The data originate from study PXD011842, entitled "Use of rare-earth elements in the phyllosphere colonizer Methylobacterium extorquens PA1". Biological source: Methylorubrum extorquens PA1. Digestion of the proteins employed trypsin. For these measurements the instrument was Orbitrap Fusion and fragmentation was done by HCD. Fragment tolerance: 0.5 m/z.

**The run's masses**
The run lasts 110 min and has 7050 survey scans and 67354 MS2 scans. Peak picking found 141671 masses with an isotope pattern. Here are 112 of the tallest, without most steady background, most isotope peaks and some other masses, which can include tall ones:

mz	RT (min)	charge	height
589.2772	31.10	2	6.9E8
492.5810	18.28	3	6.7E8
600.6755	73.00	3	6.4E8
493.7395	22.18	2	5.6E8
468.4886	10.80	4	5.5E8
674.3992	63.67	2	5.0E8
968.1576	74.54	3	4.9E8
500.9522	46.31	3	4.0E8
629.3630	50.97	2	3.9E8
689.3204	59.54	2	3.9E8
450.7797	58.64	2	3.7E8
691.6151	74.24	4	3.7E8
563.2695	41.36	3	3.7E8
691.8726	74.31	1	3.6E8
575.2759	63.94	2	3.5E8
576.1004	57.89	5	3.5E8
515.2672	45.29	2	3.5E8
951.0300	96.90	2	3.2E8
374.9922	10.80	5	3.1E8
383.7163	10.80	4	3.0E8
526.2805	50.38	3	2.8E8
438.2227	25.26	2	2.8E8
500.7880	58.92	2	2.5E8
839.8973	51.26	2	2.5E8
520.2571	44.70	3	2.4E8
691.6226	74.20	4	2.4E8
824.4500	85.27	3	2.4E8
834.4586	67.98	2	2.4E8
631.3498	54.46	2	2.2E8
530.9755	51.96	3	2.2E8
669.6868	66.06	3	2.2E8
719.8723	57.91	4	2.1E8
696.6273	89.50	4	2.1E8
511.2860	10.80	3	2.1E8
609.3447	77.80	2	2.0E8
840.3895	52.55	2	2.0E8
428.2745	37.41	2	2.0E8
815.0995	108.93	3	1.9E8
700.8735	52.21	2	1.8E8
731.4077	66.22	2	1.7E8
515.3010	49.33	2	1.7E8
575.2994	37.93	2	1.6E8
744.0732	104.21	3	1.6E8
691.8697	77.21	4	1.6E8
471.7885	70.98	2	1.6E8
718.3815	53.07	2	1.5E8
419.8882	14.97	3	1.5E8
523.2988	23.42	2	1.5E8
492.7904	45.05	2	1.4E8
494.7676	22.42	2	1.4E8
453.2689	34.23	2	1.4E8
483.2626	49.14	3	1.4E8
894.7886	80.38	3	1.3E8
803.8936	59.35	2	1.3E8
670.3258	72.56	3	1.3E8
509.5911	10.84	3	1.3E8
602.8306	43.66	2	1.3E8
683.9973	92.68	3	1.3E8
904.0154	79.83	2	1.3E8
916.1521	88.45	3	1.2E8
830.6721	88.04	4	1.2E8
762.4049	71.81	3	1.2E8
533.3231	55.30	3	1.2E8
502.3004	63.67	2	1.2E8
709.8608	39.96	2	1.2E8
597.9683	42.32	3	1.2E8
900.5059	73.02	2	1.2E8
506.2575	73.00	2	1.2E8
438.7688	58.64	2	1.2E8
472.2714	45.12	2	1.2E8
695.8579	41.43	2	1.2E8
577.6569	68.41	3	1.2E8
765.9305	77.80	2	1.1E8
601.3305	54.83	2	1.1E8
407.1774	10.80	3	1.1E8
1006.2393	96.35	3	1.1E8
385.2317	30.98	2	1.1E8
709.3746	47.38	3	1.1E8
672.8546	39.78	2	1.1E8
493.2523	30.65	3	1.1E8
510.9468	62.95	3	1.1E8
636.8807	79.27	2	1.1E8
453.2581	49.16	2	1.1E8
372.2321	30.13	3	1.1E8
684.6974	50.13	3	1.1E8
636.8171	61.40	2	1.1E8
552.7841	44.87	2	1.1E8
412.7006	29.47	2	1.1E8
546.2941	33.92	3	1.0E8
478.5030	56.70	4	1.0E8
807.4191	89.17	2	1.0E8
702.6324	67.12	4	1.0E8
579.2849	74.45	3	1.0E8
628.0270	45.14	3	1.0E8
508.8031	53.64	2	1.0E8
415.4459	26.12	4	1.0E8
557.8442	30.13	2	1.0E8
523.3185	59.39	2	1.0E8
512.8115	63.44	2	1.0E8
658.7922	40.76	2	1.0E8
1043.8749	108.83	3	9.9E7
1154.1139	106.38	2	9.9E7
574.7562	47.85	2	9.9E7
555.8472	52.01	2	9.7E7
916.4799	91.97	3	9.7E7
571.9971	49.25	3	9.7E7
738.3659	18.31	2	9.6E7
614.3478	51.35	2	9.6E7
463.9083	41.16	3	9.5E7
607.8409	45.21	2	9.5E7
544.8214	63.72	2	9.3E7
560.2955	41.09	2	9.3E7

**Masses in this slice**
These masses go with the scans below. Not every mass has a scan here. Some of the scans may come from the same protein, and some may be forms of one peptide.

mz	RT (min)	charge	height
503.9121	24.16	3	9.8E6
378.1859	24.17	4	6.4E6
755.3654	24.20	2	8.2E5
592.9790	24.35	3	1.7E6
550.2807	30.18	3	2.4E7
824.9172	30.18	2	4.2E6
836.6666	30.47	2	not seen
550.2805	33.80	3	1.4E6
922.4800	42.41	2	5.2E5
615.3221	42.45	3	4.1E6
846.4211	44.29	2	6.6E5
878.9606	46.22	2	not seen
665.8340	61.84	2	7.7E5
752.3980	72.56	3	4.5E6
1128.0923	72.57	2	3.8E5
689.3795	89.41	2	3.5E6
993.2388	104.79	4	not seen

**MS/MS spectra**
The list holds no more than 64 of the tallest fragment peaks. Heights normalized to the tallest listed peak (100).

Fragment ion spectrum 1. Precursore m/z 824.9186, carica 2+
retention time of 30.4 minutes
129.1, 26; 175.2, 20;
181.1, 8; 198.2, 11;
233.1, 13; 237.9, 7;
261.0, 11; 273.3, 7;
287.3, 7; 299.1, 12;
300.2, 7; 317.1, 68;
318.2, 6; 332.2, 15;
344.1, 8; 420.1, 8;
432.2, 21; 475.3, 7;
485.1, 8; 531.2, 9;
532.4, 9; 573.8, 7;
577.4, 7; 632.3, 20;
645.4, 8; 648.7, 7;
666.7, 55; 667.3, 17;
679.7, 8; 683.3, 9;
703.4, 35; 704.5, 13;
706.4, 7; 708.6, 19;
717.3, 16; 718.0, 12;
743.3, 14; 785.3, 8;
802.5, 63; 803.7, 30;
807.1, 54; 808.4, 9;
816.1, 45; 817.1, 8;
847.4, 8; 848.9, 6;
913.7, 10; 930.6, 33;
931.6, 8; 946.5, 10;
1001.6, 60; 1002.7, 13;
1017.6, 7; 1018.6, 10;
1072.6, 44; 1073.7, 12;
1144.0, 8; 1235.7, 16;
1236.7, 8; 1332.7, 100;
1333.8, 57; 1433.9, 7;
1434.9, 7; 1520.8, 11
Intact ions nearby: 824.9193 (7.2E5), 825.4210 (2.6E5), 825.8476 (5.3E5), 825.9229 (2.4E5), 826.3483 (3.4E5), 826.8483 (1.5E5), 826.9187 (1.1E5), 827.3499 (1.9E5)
Possible peptides:
* KSTPYAAQVAAEDAAR (confidence 0.99)
Source protein: Small ribosomal subunit protein uS11 (rpsK, A9W4R7, Methylorubrum extorquens)
Explained peaks: 1332.7 y13; 317.1 b3 or y3; 802.5 y8; 1001.6 y10; 1333.8 y13 isotope; 666.7 y13++ or b13++; 816.1 precursor-H2O++; 1072.6 y11; 703.4 y7; 930.6 y9; 803.7 y8 isotope; 432.2 y4; 632.3 y6; 175.2 y1; 708.6 y14-H2O++; 717.3 y14++; 1235.7 y12; 1002.7 y10 isotope; 704.5 y7 isotope; 1073.7 y11 isotope; 198.2 b2-H2O; 1520.8 y15; 946.5 b9; 931.6 y9 isotope; 1236.7 y12 isotope; 847.4 b8; 577.4 b5; 1433.9 y14; 1017.6 b10; 1434.9 y14 isotope

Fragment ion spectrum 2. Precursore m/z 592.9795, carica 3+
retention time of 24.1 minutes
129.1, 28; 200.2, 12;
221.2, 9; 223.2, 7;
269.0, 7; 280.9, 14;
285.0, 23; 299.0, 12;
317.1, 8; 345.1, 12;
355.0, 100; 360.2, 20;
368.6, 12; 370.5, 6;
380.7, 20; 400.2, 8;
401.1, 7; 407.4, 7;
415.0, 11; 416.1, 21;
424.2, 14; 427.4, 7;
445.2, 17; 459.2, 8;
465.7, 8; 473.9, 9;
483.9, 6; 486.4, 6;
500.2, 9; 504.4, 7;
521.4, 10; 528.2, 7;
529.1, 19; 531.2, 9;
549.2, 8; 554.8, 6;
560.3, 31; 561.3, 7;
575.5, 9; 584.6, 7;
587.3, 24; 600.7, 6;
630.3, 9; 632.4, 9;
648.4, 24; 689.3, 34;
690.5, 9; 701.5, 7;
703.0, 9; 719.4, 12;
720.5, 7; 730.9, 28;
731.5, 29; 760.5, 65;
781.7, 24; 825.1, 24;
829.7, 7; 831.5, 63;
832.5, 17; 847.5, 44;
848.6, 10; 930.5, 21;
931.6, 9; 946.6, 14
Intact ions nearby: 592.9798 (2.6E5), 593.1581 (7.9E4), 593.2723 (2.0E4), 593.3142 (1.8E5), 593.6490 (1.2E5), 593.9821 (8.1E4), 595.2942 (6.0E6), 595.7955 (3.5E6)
Compared with scan 1, the neutral mass is about 128.09 Da heavier. The peaks in common include that scan's b8 and b9. Shifted by that mass, divided by the ion's charge: scan 1's y4 to 560.3 (y5 here), y6 to 760.5 (y7 here), y7 to 831.5 (y8 here), y8 to 930.5 (y9 here), y14++ to 781.7 (y15++ here).
Possible peptides:
* KSTPYAAQVAAEDAARK (confidence 0.99)
Source protein: Small ribosomal subunit protein uS11 (rpsK, A9W4R7, Methylorubrum extorquens)
Explained peaks: 760.5 y7; 831.5 y8; 847.5 b8; 689.3 y6; 560.3 y5; 730.9 y14++; 129.1 y1-H2O; 587.3 precursor-H2O+++; 781.7 y15++; 825.1 y16++; 648.4 b6; 930.5 y9; 380.7 y7++; 360.2 b7++; 832.5 y8 isotope; 445.2 y4; 280.9 y5++; 424.2 b8++; 946.6 b9; 719.4 b7; 848.6 b8 isotope; 473.9 b9++; 690.5 y6 isotope; 931.6 y9 isotope; 317.1 b3; 701.5 b7-H2O; 223.2 y4++; 427.4 y4-H2O; 561.3 y5 isotope; 407.4 y8-H2O++

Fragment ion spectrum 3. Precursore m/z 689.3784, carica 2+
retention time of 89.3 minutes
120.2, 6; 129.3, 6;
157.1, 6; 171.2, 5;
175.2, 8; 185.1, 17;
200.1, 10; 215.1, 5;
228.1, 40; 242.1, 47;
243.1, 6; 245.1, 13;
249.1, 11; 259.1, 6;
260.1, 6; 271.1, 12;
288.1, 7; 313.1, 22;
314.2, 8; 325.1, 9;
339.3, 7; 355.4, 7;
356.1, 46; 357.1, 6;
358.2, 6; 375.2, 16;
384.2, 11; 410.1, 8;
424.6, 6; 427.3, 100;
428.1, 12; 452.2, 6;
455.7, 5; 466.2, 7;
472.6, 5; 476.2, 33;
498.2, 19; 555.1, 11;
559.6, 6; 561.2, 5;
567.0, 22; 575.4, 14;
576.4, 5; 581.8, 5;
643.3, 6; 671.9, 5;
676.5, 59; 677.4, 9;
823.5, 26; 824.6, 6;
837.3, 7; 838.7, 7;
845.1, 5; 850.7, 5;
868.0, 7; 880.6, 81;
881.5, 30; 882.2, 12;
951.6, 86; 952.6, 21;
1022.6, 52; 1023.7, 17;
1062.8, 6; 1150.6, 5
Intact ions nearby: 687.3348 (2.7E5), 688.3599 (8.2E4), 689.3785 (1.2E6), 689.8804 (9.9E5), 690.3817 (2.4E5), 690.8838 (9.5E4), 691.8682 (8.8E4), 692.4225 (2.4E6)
Possible peptides:
* (carb)-ALQAAGFTVTSIR (confidence 0.85)
Source protein: Small ribosomal subunit protein uS11 (rpsK, A9W4R7, Methylorubrum extorquens)
Explained peaks: 427.3 b4; 951.6 y9; 880.6 y8; 676.5 y6; 1022.6 y10; 356.1 b3; 228.1 b2; 476.2 y4; 881.5 y8 isotope; 823.5 y7; 567.0 y11-H2O++; 952.6 y9 isotope; 498.2 b5; 1023.7 y10 isotope; 375.2 y3; 575.4 y5; 428.1 b4 isotope; 271.1 y2-NH3; 555.1 b6; 200.1 a2; 677.4 y6 isotope; 175.2 y1; 410.1 b4-NH3; 288.1 y2; 339.3 b3-NH3; 824.6 y7 isotope; 357.1 b3 isotope; 120.2 F immonium; 157.1 y1-H2O; 576.4 y5 isotope; 1150.6 y11

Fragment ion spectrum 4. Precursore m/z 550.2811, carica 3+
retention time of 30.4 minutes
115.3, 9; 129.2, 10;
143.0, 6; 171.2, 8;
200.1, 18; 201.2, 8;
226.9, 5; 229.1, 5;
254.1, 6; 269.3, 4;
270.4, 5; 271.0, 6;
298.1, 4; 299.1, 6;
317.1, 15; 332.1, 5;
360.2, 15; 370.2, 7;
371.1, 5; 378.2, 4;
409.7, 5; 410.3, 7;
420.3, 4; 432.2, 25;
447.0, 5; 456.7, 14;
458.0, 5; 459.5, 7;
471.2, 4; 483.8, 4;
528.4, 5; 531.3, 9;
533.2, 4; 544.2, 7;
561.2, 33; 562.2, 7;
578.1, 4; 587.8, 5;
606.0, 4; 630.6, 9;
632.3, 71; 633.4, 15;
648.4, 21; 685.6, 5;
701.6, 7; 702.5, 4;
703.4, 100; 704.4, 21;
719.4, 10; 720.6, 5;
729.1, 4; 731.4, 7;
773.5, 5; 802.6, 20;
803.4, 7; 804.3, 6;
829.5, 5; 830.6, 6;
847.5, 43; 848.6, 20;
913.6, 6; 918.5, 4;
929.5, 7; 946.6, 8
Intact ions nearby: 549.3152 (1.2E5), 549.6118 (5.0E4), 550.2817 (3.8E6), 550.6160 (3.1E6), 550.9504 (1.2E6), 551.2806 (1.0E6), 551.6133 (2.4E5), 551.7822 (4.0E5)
The same neutral mass as scan 1, at another charge and at about the same time. Recurring here: that scan's b8, b9, y4, y6, y7 and y8.
Possible peptides:
* KSTPYAAQVAAEDAAR (confidence 0.99)
Source protein: Small ribosomal subunit protein uS11 (rpsK, A9W4R7, Methylorubrum extorquens)
Explained peaks: 703.4 y7; 632.3 y6; 847.5 b8; 561.2 y5; 432.2 y4; 704.4 y7 isotope; 648.4 b6; 848.6 b8 isotope; 802.6 y8; 633.4 y6 isotope; 317.1 y3 or b3; 360.2 b7++; 456.7 y9-H2O++; 719.4 b7; 946.6 b9; 803.4 y8 isotope; 562.2 y5 isotope; 720.6 b7 isotope; 229.1 y2-NH3

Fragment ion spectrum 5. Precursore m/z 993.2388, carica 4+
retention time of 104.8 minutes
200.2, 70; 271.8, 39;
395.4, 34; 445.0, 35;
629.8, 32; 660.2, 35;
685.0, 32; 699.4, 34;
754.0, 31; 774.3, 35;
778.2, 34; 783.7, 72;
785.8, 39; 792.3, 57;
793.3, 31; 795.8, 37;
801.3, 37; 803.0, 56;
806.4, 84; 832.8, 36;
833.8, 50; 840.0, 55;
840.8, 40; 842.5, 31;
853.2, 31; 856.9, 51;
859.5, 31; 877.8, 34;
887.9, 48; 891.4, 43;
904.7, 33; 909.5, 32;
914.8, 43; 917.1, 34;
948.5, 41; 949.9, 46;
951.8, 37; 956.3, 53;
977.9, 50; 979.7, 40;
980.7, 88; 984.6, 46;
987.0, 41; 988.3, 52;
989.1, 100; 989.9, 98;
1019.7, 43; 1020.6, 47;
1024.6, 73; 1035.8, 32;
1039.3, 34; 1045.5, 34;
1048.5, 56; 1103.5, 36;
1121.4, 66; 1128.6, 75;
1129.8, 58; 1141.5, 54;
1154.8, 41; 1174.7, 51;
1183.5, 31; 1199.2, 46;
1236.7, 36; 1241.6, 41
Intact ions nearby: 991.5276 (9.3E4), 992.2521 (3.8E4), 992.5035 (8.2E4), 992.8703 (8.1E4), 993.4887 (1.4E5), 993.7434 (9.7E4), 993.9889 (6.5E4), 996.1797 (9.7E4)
Possible peptides:
* NIVSGVAHVAASFNNTMITITDAQGNTISWSSAGAMGFK with an M+1 precursor (confidence 0.60)
Source protein: Small ribosomal subunit protein uS11 (rpsK, A9W4R7, Methylorubrum extorquens), if the peptide is right
Explained peaks: 1128.6 y11 or y22++; 200.2 a2; 1019.7 b11; 948.5 b10; 1241.6 y12

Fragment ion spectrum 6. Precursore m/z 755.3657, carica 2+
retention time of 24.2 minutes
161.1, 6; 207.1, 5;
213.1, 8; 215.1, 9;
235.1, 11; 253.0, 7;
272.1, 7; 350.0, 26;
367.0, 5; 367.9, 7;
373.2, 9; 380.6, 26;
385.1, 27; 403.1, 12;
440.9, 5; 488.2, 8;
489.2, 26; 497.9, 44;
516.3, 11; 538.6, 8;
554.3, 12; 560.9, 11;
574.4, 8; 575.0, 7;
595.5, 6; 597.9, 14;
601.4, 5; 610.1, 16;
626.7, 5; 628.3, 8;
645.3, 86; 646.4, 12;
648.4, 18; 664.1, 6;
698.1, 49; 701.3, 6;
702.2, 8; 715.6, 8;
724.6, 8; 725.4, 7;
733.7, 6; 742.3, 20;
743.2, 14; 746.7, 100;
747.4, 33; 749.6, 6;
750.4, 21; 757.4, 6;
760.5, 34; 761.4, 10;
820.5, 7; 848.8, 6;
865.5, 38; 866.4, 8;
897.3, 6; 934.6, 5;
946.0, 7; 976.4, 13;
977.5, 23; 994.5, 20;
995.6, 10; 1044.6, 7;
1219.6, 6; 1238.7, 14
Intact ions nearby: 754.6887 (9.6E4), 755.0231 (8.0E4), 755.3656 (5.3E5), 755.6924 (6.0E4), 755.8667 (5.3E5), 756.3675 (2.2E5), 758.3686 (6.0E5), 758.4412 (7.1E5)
Possible peptides:
* DVTSIPHN(deam)GC(cam)RPR (confidence 0.99)
Source protein: Small ribosomal subunit protein uS11 (rpsK, A9W4R7, Methylorubrum extorquens)
Explained peaks: 746.7 precursor-H2O++; 645.3 y5; 698.1 y12++; 497.9 y8++; 865.5 b8; 760.5 y6; 385.1 b4-H2O; 977.5 y8-NH3; 750.4 b7; 994.5 y8; 648.4 y11++; 597.9 y10++; 1238.7 b11; 646.4 y5 isotope; 403.1 b4; 554.3 y9++; 516.3 b5; 995.6 y8 isotope; 761.4 y6 isotope; 215.1 b2; 866.4 b8 isotope; 488.2 a5; 628.3 y5-NH3; 272.1 y2; 595.5 b6-H2O

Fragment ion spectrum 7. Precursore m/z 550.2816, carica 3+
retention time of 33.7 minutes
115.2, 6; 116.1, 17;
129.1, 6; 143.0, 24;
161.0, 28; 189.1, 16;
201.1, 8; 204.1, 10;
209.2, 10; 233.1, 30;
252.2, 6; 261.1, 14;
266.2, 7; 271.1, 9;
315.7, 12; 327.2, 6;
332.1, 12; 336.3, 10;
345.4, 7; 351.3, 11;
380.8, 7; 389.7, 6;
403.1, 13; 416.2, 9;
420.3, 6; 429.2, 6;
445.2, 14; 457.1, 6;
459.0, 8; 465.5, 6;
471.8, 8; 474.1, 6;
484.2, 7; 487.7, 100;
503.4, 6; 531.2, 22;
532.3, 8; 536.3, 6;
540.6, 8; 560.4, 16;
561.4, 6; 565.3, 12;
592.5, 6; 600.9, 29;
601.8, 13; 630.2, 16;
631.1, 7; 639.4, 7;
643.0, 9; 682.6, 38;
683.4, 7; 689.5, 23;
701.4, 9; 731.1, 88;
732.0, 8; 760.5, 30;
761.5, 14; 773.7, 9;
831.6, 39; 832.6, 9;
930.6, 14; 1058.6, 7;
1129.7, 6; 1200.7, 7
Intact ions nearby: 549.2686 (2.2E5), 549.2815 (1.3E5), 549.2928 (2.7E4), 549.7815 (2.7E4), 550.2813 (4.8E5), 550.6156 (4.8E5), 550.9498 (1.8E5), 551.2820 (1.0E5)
Compared with scan 2, this peptide measures about 128.09 Da lighter. Shared peaks include that scan's y5, y6, y7, y7++, y8, y9 and y14++. Moved by the same mass: scan 2's b3 to 189.1 (b2 here).
Possible peptides:
* STPYAAQVAAEDAARK (confidence 0.99)
Source protein: Small ribosomal subunit protein uS11 (rpsK, A9W4R7, Methylorubrum extorquens)
Explained peaks: 487.7 y14+++; 731.1 y14++; 831.6 y8; 682.6 y13++; 760.5 y7; 600.9 y12++; 161.0 a2; 689.5 y6; 189.1 b2; 560.4 y5; 761.5 y7 isotope; 445.2 y4 or b9++; 930.6 y9; 565.3 y11++; 416.2 y8++; 832.6 y8 isotope; 701.4 b7-H2O; 471.8 b10-H2O++; 1058.6 y10; 380.8 y7++; 345.4 y6++; 1200.7 y12; 536.3 b11-H2O++; 1129.7 y11; 561.4 y5 isotope; 129.1 y1-H2O

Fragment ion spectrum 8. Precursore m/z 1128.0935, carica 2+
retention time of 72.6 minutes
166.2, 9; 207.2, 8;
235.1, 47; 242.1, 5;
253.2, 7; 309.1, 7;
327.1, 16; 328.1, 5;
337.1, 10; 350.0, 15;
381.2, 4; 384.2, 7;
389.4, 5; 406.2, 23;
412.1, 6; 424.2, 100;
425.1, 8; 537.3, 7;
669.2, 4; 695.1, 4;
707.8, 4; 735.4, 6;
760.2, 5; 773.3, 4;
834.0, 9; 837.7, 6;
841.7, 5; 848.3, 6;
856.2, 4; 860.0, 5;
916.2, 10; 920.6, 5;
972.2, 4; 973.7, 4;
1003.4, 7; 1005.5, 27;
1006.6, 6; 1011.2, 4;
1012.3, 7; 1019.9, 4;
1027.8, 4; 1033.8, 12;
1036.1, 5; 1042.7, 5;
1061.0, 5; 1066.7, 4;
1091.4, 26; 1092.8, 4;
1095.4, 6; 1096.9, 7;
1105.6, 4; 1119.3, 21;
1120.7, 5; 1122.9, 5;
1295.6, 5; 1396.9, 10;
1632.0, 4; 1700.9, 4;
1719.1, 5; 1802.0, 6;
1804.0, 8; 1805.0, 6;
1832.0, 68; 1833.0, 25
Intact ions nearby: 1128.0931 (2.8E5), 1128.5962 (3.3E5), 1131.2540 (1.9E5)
Possible peptides:
* ALQAAGFTVTSIRDVTSIPHNG (confidence 0.99)
Source protein: Small ribosomal subunit protein uS11 (rpsK, A9W4R7, Methylorubrum extorquens)
Explained peaks: 424.2 y4; 1832.0 b18; 1833.0 b18 isotope; 406.2 y4-H2O; 1119.3 precursor-H2O++; 327.1 y3; 1033.8 b20++; 1396.9 y13; 1804.0 a18; 425.1 y4 isotope; 537.3 y5; 384.2 b4; 309.1 y3-H2O; 1095.4 y10; 1036.1 y20++; 1295.6 y12; 972.2 y19++; 1700.9 b17-H2O; 1092.8 y21++; 1632.0 b16

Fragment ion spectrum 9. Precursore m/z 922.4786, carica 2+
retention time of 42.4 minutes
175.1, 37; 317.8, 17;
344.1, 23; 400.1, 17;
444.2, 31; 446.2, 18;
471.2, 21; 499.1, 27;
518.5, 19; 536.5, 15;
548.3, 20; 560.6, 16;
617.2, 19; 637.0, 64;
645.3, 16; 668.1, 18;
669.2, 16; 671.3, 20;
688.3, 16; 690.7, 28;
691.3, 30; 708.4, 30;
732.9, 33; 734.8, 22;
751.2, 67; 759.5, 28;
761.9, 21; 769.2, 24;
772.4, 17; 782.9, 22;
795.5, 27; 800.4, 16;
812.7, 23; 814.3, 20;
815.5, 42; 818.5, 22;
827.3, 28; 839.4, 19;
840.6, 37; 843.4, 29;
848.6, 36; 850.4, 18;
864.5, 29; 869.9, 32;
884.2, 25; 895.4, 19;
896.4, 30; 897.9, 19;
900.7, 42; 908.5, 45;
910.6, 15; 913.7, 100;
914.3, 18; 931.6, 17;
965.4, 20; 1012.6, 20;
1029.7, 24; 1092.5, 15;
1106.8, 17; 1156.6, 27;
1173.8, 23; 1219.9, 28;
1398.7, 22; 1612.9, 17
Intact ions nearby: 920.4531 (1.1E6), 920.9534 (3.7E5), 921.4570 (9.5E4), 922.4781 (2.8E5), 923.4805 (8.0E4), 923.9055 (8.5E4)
Possible peptides:
* TLEVEVSGPGSGRESALR (confidence 0.90)
Source protein: Small ribosomal subunit protein uS11 (rpsK, A9W4R7, Methylorubrum extorquens)
Explained peaks: 913.7 precursor-H2O++; 751.2 y15++; 637.0 y13++; 815.5 b8; 175.1 y1; 1156.6 y12-NH3; 1029.7 y10; 344.1 b3; 1173.8 y12; 1398.7 b14; 1012.6 y10-NH3; 671.3 b6; 446.2 y4

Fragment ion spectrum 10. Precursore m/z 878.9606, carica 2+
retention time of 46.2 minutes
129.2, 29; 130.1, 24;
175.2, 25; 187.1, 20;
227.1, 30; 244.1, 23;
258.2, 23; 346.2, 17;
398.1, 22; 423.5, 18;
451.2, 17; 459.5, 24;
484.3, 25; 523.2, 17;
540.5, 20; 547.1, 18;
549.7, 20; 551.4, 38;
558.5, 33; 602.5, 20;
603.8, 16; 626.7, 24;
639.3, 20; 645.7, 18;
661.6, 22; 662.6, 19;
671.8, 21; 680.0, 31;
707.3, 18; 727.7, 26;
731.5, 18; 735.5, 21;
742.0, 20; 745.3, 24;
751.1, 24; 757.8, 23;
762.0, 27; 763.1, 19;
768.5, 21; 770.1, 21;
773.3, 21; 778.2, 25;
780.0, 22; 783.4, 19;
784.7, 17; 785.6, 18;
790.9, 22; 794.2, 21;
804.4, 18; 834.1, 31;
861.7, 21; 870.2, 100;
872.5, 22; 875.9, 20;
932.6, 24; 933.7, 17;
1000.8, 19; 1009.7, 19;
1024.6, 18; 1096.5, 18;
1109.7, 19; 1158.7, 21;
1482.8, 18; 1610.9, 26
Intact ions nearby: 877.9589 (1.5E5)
Possible peptides: not identified

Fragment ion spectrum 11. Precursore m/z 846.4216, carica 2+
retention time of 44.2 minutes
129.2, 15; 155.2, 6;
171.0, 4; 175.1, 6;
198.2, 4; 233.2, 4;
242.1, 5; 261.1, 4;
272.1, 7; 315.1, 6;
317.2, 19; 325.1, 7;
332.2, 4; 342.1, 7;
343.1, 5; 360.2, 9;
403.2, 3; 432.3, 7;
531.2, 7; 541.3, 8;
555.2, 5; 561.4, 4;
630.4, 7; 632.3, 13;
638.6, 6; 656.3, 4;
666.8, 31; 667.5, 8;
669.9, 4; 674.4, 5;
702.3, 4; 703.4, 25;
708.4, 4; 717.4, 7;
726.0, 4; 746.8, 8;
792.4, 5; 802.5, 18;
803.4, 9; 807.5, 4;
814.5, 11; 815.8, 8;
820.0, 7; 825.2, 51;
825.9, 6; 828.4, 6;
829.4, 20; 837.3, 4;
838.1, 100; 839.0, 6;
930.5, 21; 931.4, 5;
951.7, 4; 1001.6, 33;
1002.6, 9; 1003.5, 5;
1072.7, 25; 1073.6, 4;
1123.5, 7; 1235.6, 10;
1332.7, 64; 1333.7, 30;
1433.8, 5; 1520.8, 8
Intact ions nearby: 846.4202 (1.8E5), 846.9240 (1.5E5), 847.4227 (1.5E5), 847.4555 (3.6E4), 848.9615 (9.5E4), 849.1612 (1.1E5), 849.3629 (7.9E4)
Compared with scan 1, the neutral mass is about 43.01 Da heavier. Recurring here: scan 1's y9, y10, y11, y12, y13, y14, y14++ and y15.
Possible peptides:
* (carb)-KSTPYAAQVAAEDAAR (confidence 0.80)
* K(carb)STPYAAQVAAEDAAR (confidence 0.10)
Source protein: Small ribosomal subunit protein uS11 (rpsK, A9W4R7, Methylorubrum extorquens)
Explained peaks (first sequence): 1332.7 y13; 1001.6 y10; 666.8 y13++; 1333.7 y13 isotope; 1072.7 y11; 703.4 y7; 930.5 y9; 317.2 y3; 802.5 y8; 632.3 y6; 1235.6 y12; 803.4 y8 isotope; 360.2 b3; 1002.6 y10 isotope; 1520.8 y15; 342.1 b3-H2O; 717.4 y14++; 432.3 y4; 175.1 y1; 931.4 y9 isotope; 1433.8 y14; 242.1 b2-NH3; 674.4 b6-NH3; 332.2 a3; 561.4 y5; 708.4 y14-H2O++; 1073.6 y11 isotope

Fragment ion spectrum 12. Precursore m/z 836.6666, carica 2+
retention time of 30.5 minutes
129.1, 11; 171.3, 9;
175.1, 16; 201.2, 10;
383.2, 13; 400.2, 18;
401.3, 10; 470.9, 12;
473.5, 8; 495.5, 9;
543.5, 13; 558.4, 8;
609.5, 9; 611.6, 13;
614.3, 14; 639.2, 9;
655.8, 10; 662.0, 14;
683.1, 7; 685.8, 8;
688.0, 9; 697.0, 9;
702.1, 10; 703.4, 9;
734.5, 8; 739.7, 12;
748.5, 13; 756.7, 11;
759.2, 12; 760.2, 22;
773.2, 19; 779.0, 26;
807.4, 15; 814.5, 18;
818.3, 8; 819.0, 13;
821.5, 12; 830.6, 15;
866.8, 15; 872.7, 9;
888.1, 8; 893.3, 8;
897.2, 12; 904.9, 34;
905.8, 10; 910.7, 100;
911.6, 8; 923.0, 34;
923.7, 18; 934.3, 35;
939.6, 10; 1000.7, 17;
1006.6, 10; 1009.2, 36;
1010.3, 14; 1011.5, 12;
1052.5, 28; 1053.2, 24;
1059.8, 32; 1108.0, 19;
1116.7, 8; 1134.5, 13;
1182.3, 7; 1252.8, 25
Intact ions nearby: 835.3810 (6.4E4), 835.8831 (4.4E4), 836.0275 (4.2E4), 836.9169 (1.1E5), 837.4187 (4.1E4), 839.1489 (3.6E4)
Possible peptides: unassigned

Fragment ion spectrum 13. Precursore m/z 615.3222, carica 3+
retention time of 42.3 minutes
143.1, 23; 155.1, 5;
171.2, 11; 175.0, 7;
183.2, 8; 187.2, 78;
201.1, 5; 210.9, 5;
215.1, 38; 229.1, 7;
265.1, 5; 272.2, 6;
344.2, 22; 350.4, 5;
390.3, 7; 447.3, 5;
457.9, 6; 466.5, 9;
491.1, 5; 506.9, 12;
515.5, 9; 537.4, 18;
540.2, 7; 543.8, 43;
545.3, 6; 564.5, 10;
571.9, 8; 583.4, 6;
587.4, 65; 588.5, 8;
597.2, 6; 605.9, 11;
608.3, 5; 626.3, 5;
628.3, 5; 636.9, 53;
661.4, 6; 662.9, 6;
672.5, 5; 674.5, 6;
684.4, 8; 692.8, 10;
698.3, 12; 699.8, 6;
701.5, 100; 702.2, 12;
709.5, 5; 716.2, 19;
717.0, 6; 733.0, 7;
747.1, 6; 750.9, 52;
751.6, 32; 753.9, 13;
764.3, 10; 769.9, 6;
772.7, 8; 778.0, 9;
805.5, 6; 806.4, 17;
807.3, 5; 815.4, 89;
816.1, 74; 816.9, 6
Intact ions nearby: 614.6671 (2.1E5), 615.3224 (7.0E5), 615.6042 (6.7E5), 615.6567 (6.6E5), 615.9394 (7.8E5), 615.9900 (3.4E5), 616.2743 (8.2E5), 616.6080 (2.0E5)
The same neutral mass as scan 9, at another charge and at about the same time. The peaks in common include scan 9's b3, y1, y13++ and y15++.
Possible peptides:
* TLEVEVSGPGSGRESALR (confidence 0.99)
Source protein: Small ribosomal subunit protein uS11 (rpsK, A9W4R7, Methylorubrum extorquens)
Explained peaks: 701.5 y14++; 815.4 b8 or y16++; 187.2 a2; 587.4 y12++; 636.9 y13++; 750.9 y15++; 543.8 y11++; 215.1 b2; 344.2 b3; 806.4 y16-H2O++; 515.5 y10++; 175.0 y1

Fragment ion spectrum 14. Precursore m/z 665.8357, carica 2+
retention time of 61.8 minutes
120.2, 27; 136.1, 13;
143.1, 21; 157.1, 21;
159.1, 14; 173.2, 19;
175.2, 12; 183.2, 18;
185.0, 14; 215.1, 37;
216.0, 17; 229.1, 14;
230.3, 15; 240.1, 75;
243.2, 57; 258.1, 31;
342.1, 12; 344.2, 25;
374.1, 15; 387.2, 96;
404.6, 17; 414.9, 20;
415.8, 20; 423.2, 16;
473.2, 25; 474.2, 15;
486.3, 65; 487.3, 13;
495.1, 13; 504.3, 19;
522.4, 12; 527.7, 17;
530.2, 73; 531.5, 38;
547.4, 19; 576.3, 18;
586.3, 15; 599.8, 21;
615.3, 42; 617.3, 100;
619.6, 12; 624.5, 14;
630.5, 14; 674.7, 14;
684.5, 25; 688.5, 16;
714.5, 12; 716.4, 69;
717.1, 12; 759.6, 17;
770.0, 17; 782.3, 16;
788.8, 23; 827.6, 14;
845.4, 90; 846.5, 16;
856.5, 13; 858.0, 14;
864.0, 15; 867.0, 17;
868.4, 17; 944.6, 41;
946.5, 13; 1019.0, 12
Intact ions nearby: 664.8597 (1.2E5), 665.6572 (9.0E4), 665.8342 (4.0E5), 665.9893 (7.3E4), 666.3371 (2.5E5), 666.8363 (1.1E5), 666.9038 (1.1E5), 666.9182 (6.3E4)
Possible peptides:
* (carb)-TLEVEVSGPGSGR (confidence 0.90)
Source protein: Small ribosomal subunit protein uS11 (rpsK, A9W4R7, Methylorubrum extorquens)
Explained peaks: 617.3 y7; 387.2 b3; 845.4 y9; 240.1 b2-H2O; 530.2 y6; 716.4 y8; 486.3 b4; 615.3 b5; 944.6 y10; 215.1 y2-NH3; 258.1 b2; 473.2 y5; 157.1 y1-H2O; 423.2 y9++; 846.5 y9 isotope; 487.3 b4 isotope; 175.2 y1; 714.5 b6

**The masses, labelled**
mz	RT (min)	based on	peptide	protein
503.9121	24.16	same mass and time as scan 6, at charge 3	DVTSIPHN(deam)GC(cam)RPR	rpsK
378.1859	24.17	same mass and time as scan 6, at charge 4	DVTSIPHN(deam)GC(cam)RPR	rpsK
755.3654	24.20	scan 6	DVTSIPHN(deam)GC(cam)RPR	rpsK
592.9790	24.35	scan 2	KSTPYAAQVAAEDAARK	rpsK
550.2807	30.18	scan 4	KSTPYAAQVAAEDAAR	rpsK
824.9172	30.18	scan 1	KSTPYAAQVAAEDAAR	rpsK
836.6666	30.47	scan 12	unlabelled	-
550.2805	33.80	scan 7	STPYAAQVAAEDAARK	rpsK
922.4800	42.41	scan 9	TLEVEVSGPGSGRESALR	rpsK
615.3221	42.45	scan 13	TLEVEVSGPGSGRESALR	rpsK
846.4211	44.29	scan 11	(carb)-KSTPYAAQVAAEDAAR (site uncertain)	rpsK
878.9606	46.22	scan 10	unlabelled	-
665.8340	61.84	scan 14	(carb)-TLEVEVSGPGSGR	rpsK
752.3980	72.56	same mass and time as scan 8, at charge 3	ALQAAGFTVTSIRDVTSIPHNG	rpsK
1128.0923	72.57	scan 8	ALQAAGFTVTSIRDVTSIPHNG	rpsK
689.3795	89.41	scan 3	(carb)-ALQAAGFTVTSIR	rpsK
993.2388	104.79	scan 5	NIVSGVAHVAASFNNTMITITDAQGNTISWSSAGAMGFK with an M+1 precursor (uncertain)	rpsK, if the peptide is right

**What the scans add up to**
- Scans 1, 2, 3, 4, 6, 7, 8, 9, 11, 13 and 14: 8 peptides of Small ribosomal subunit protein uS11 (rpsK, A9W4R7, Methylorubrum extorquens). These scans cover residues 57-73 and 81-124 of its 129 residues. Scan 5 may belong here too.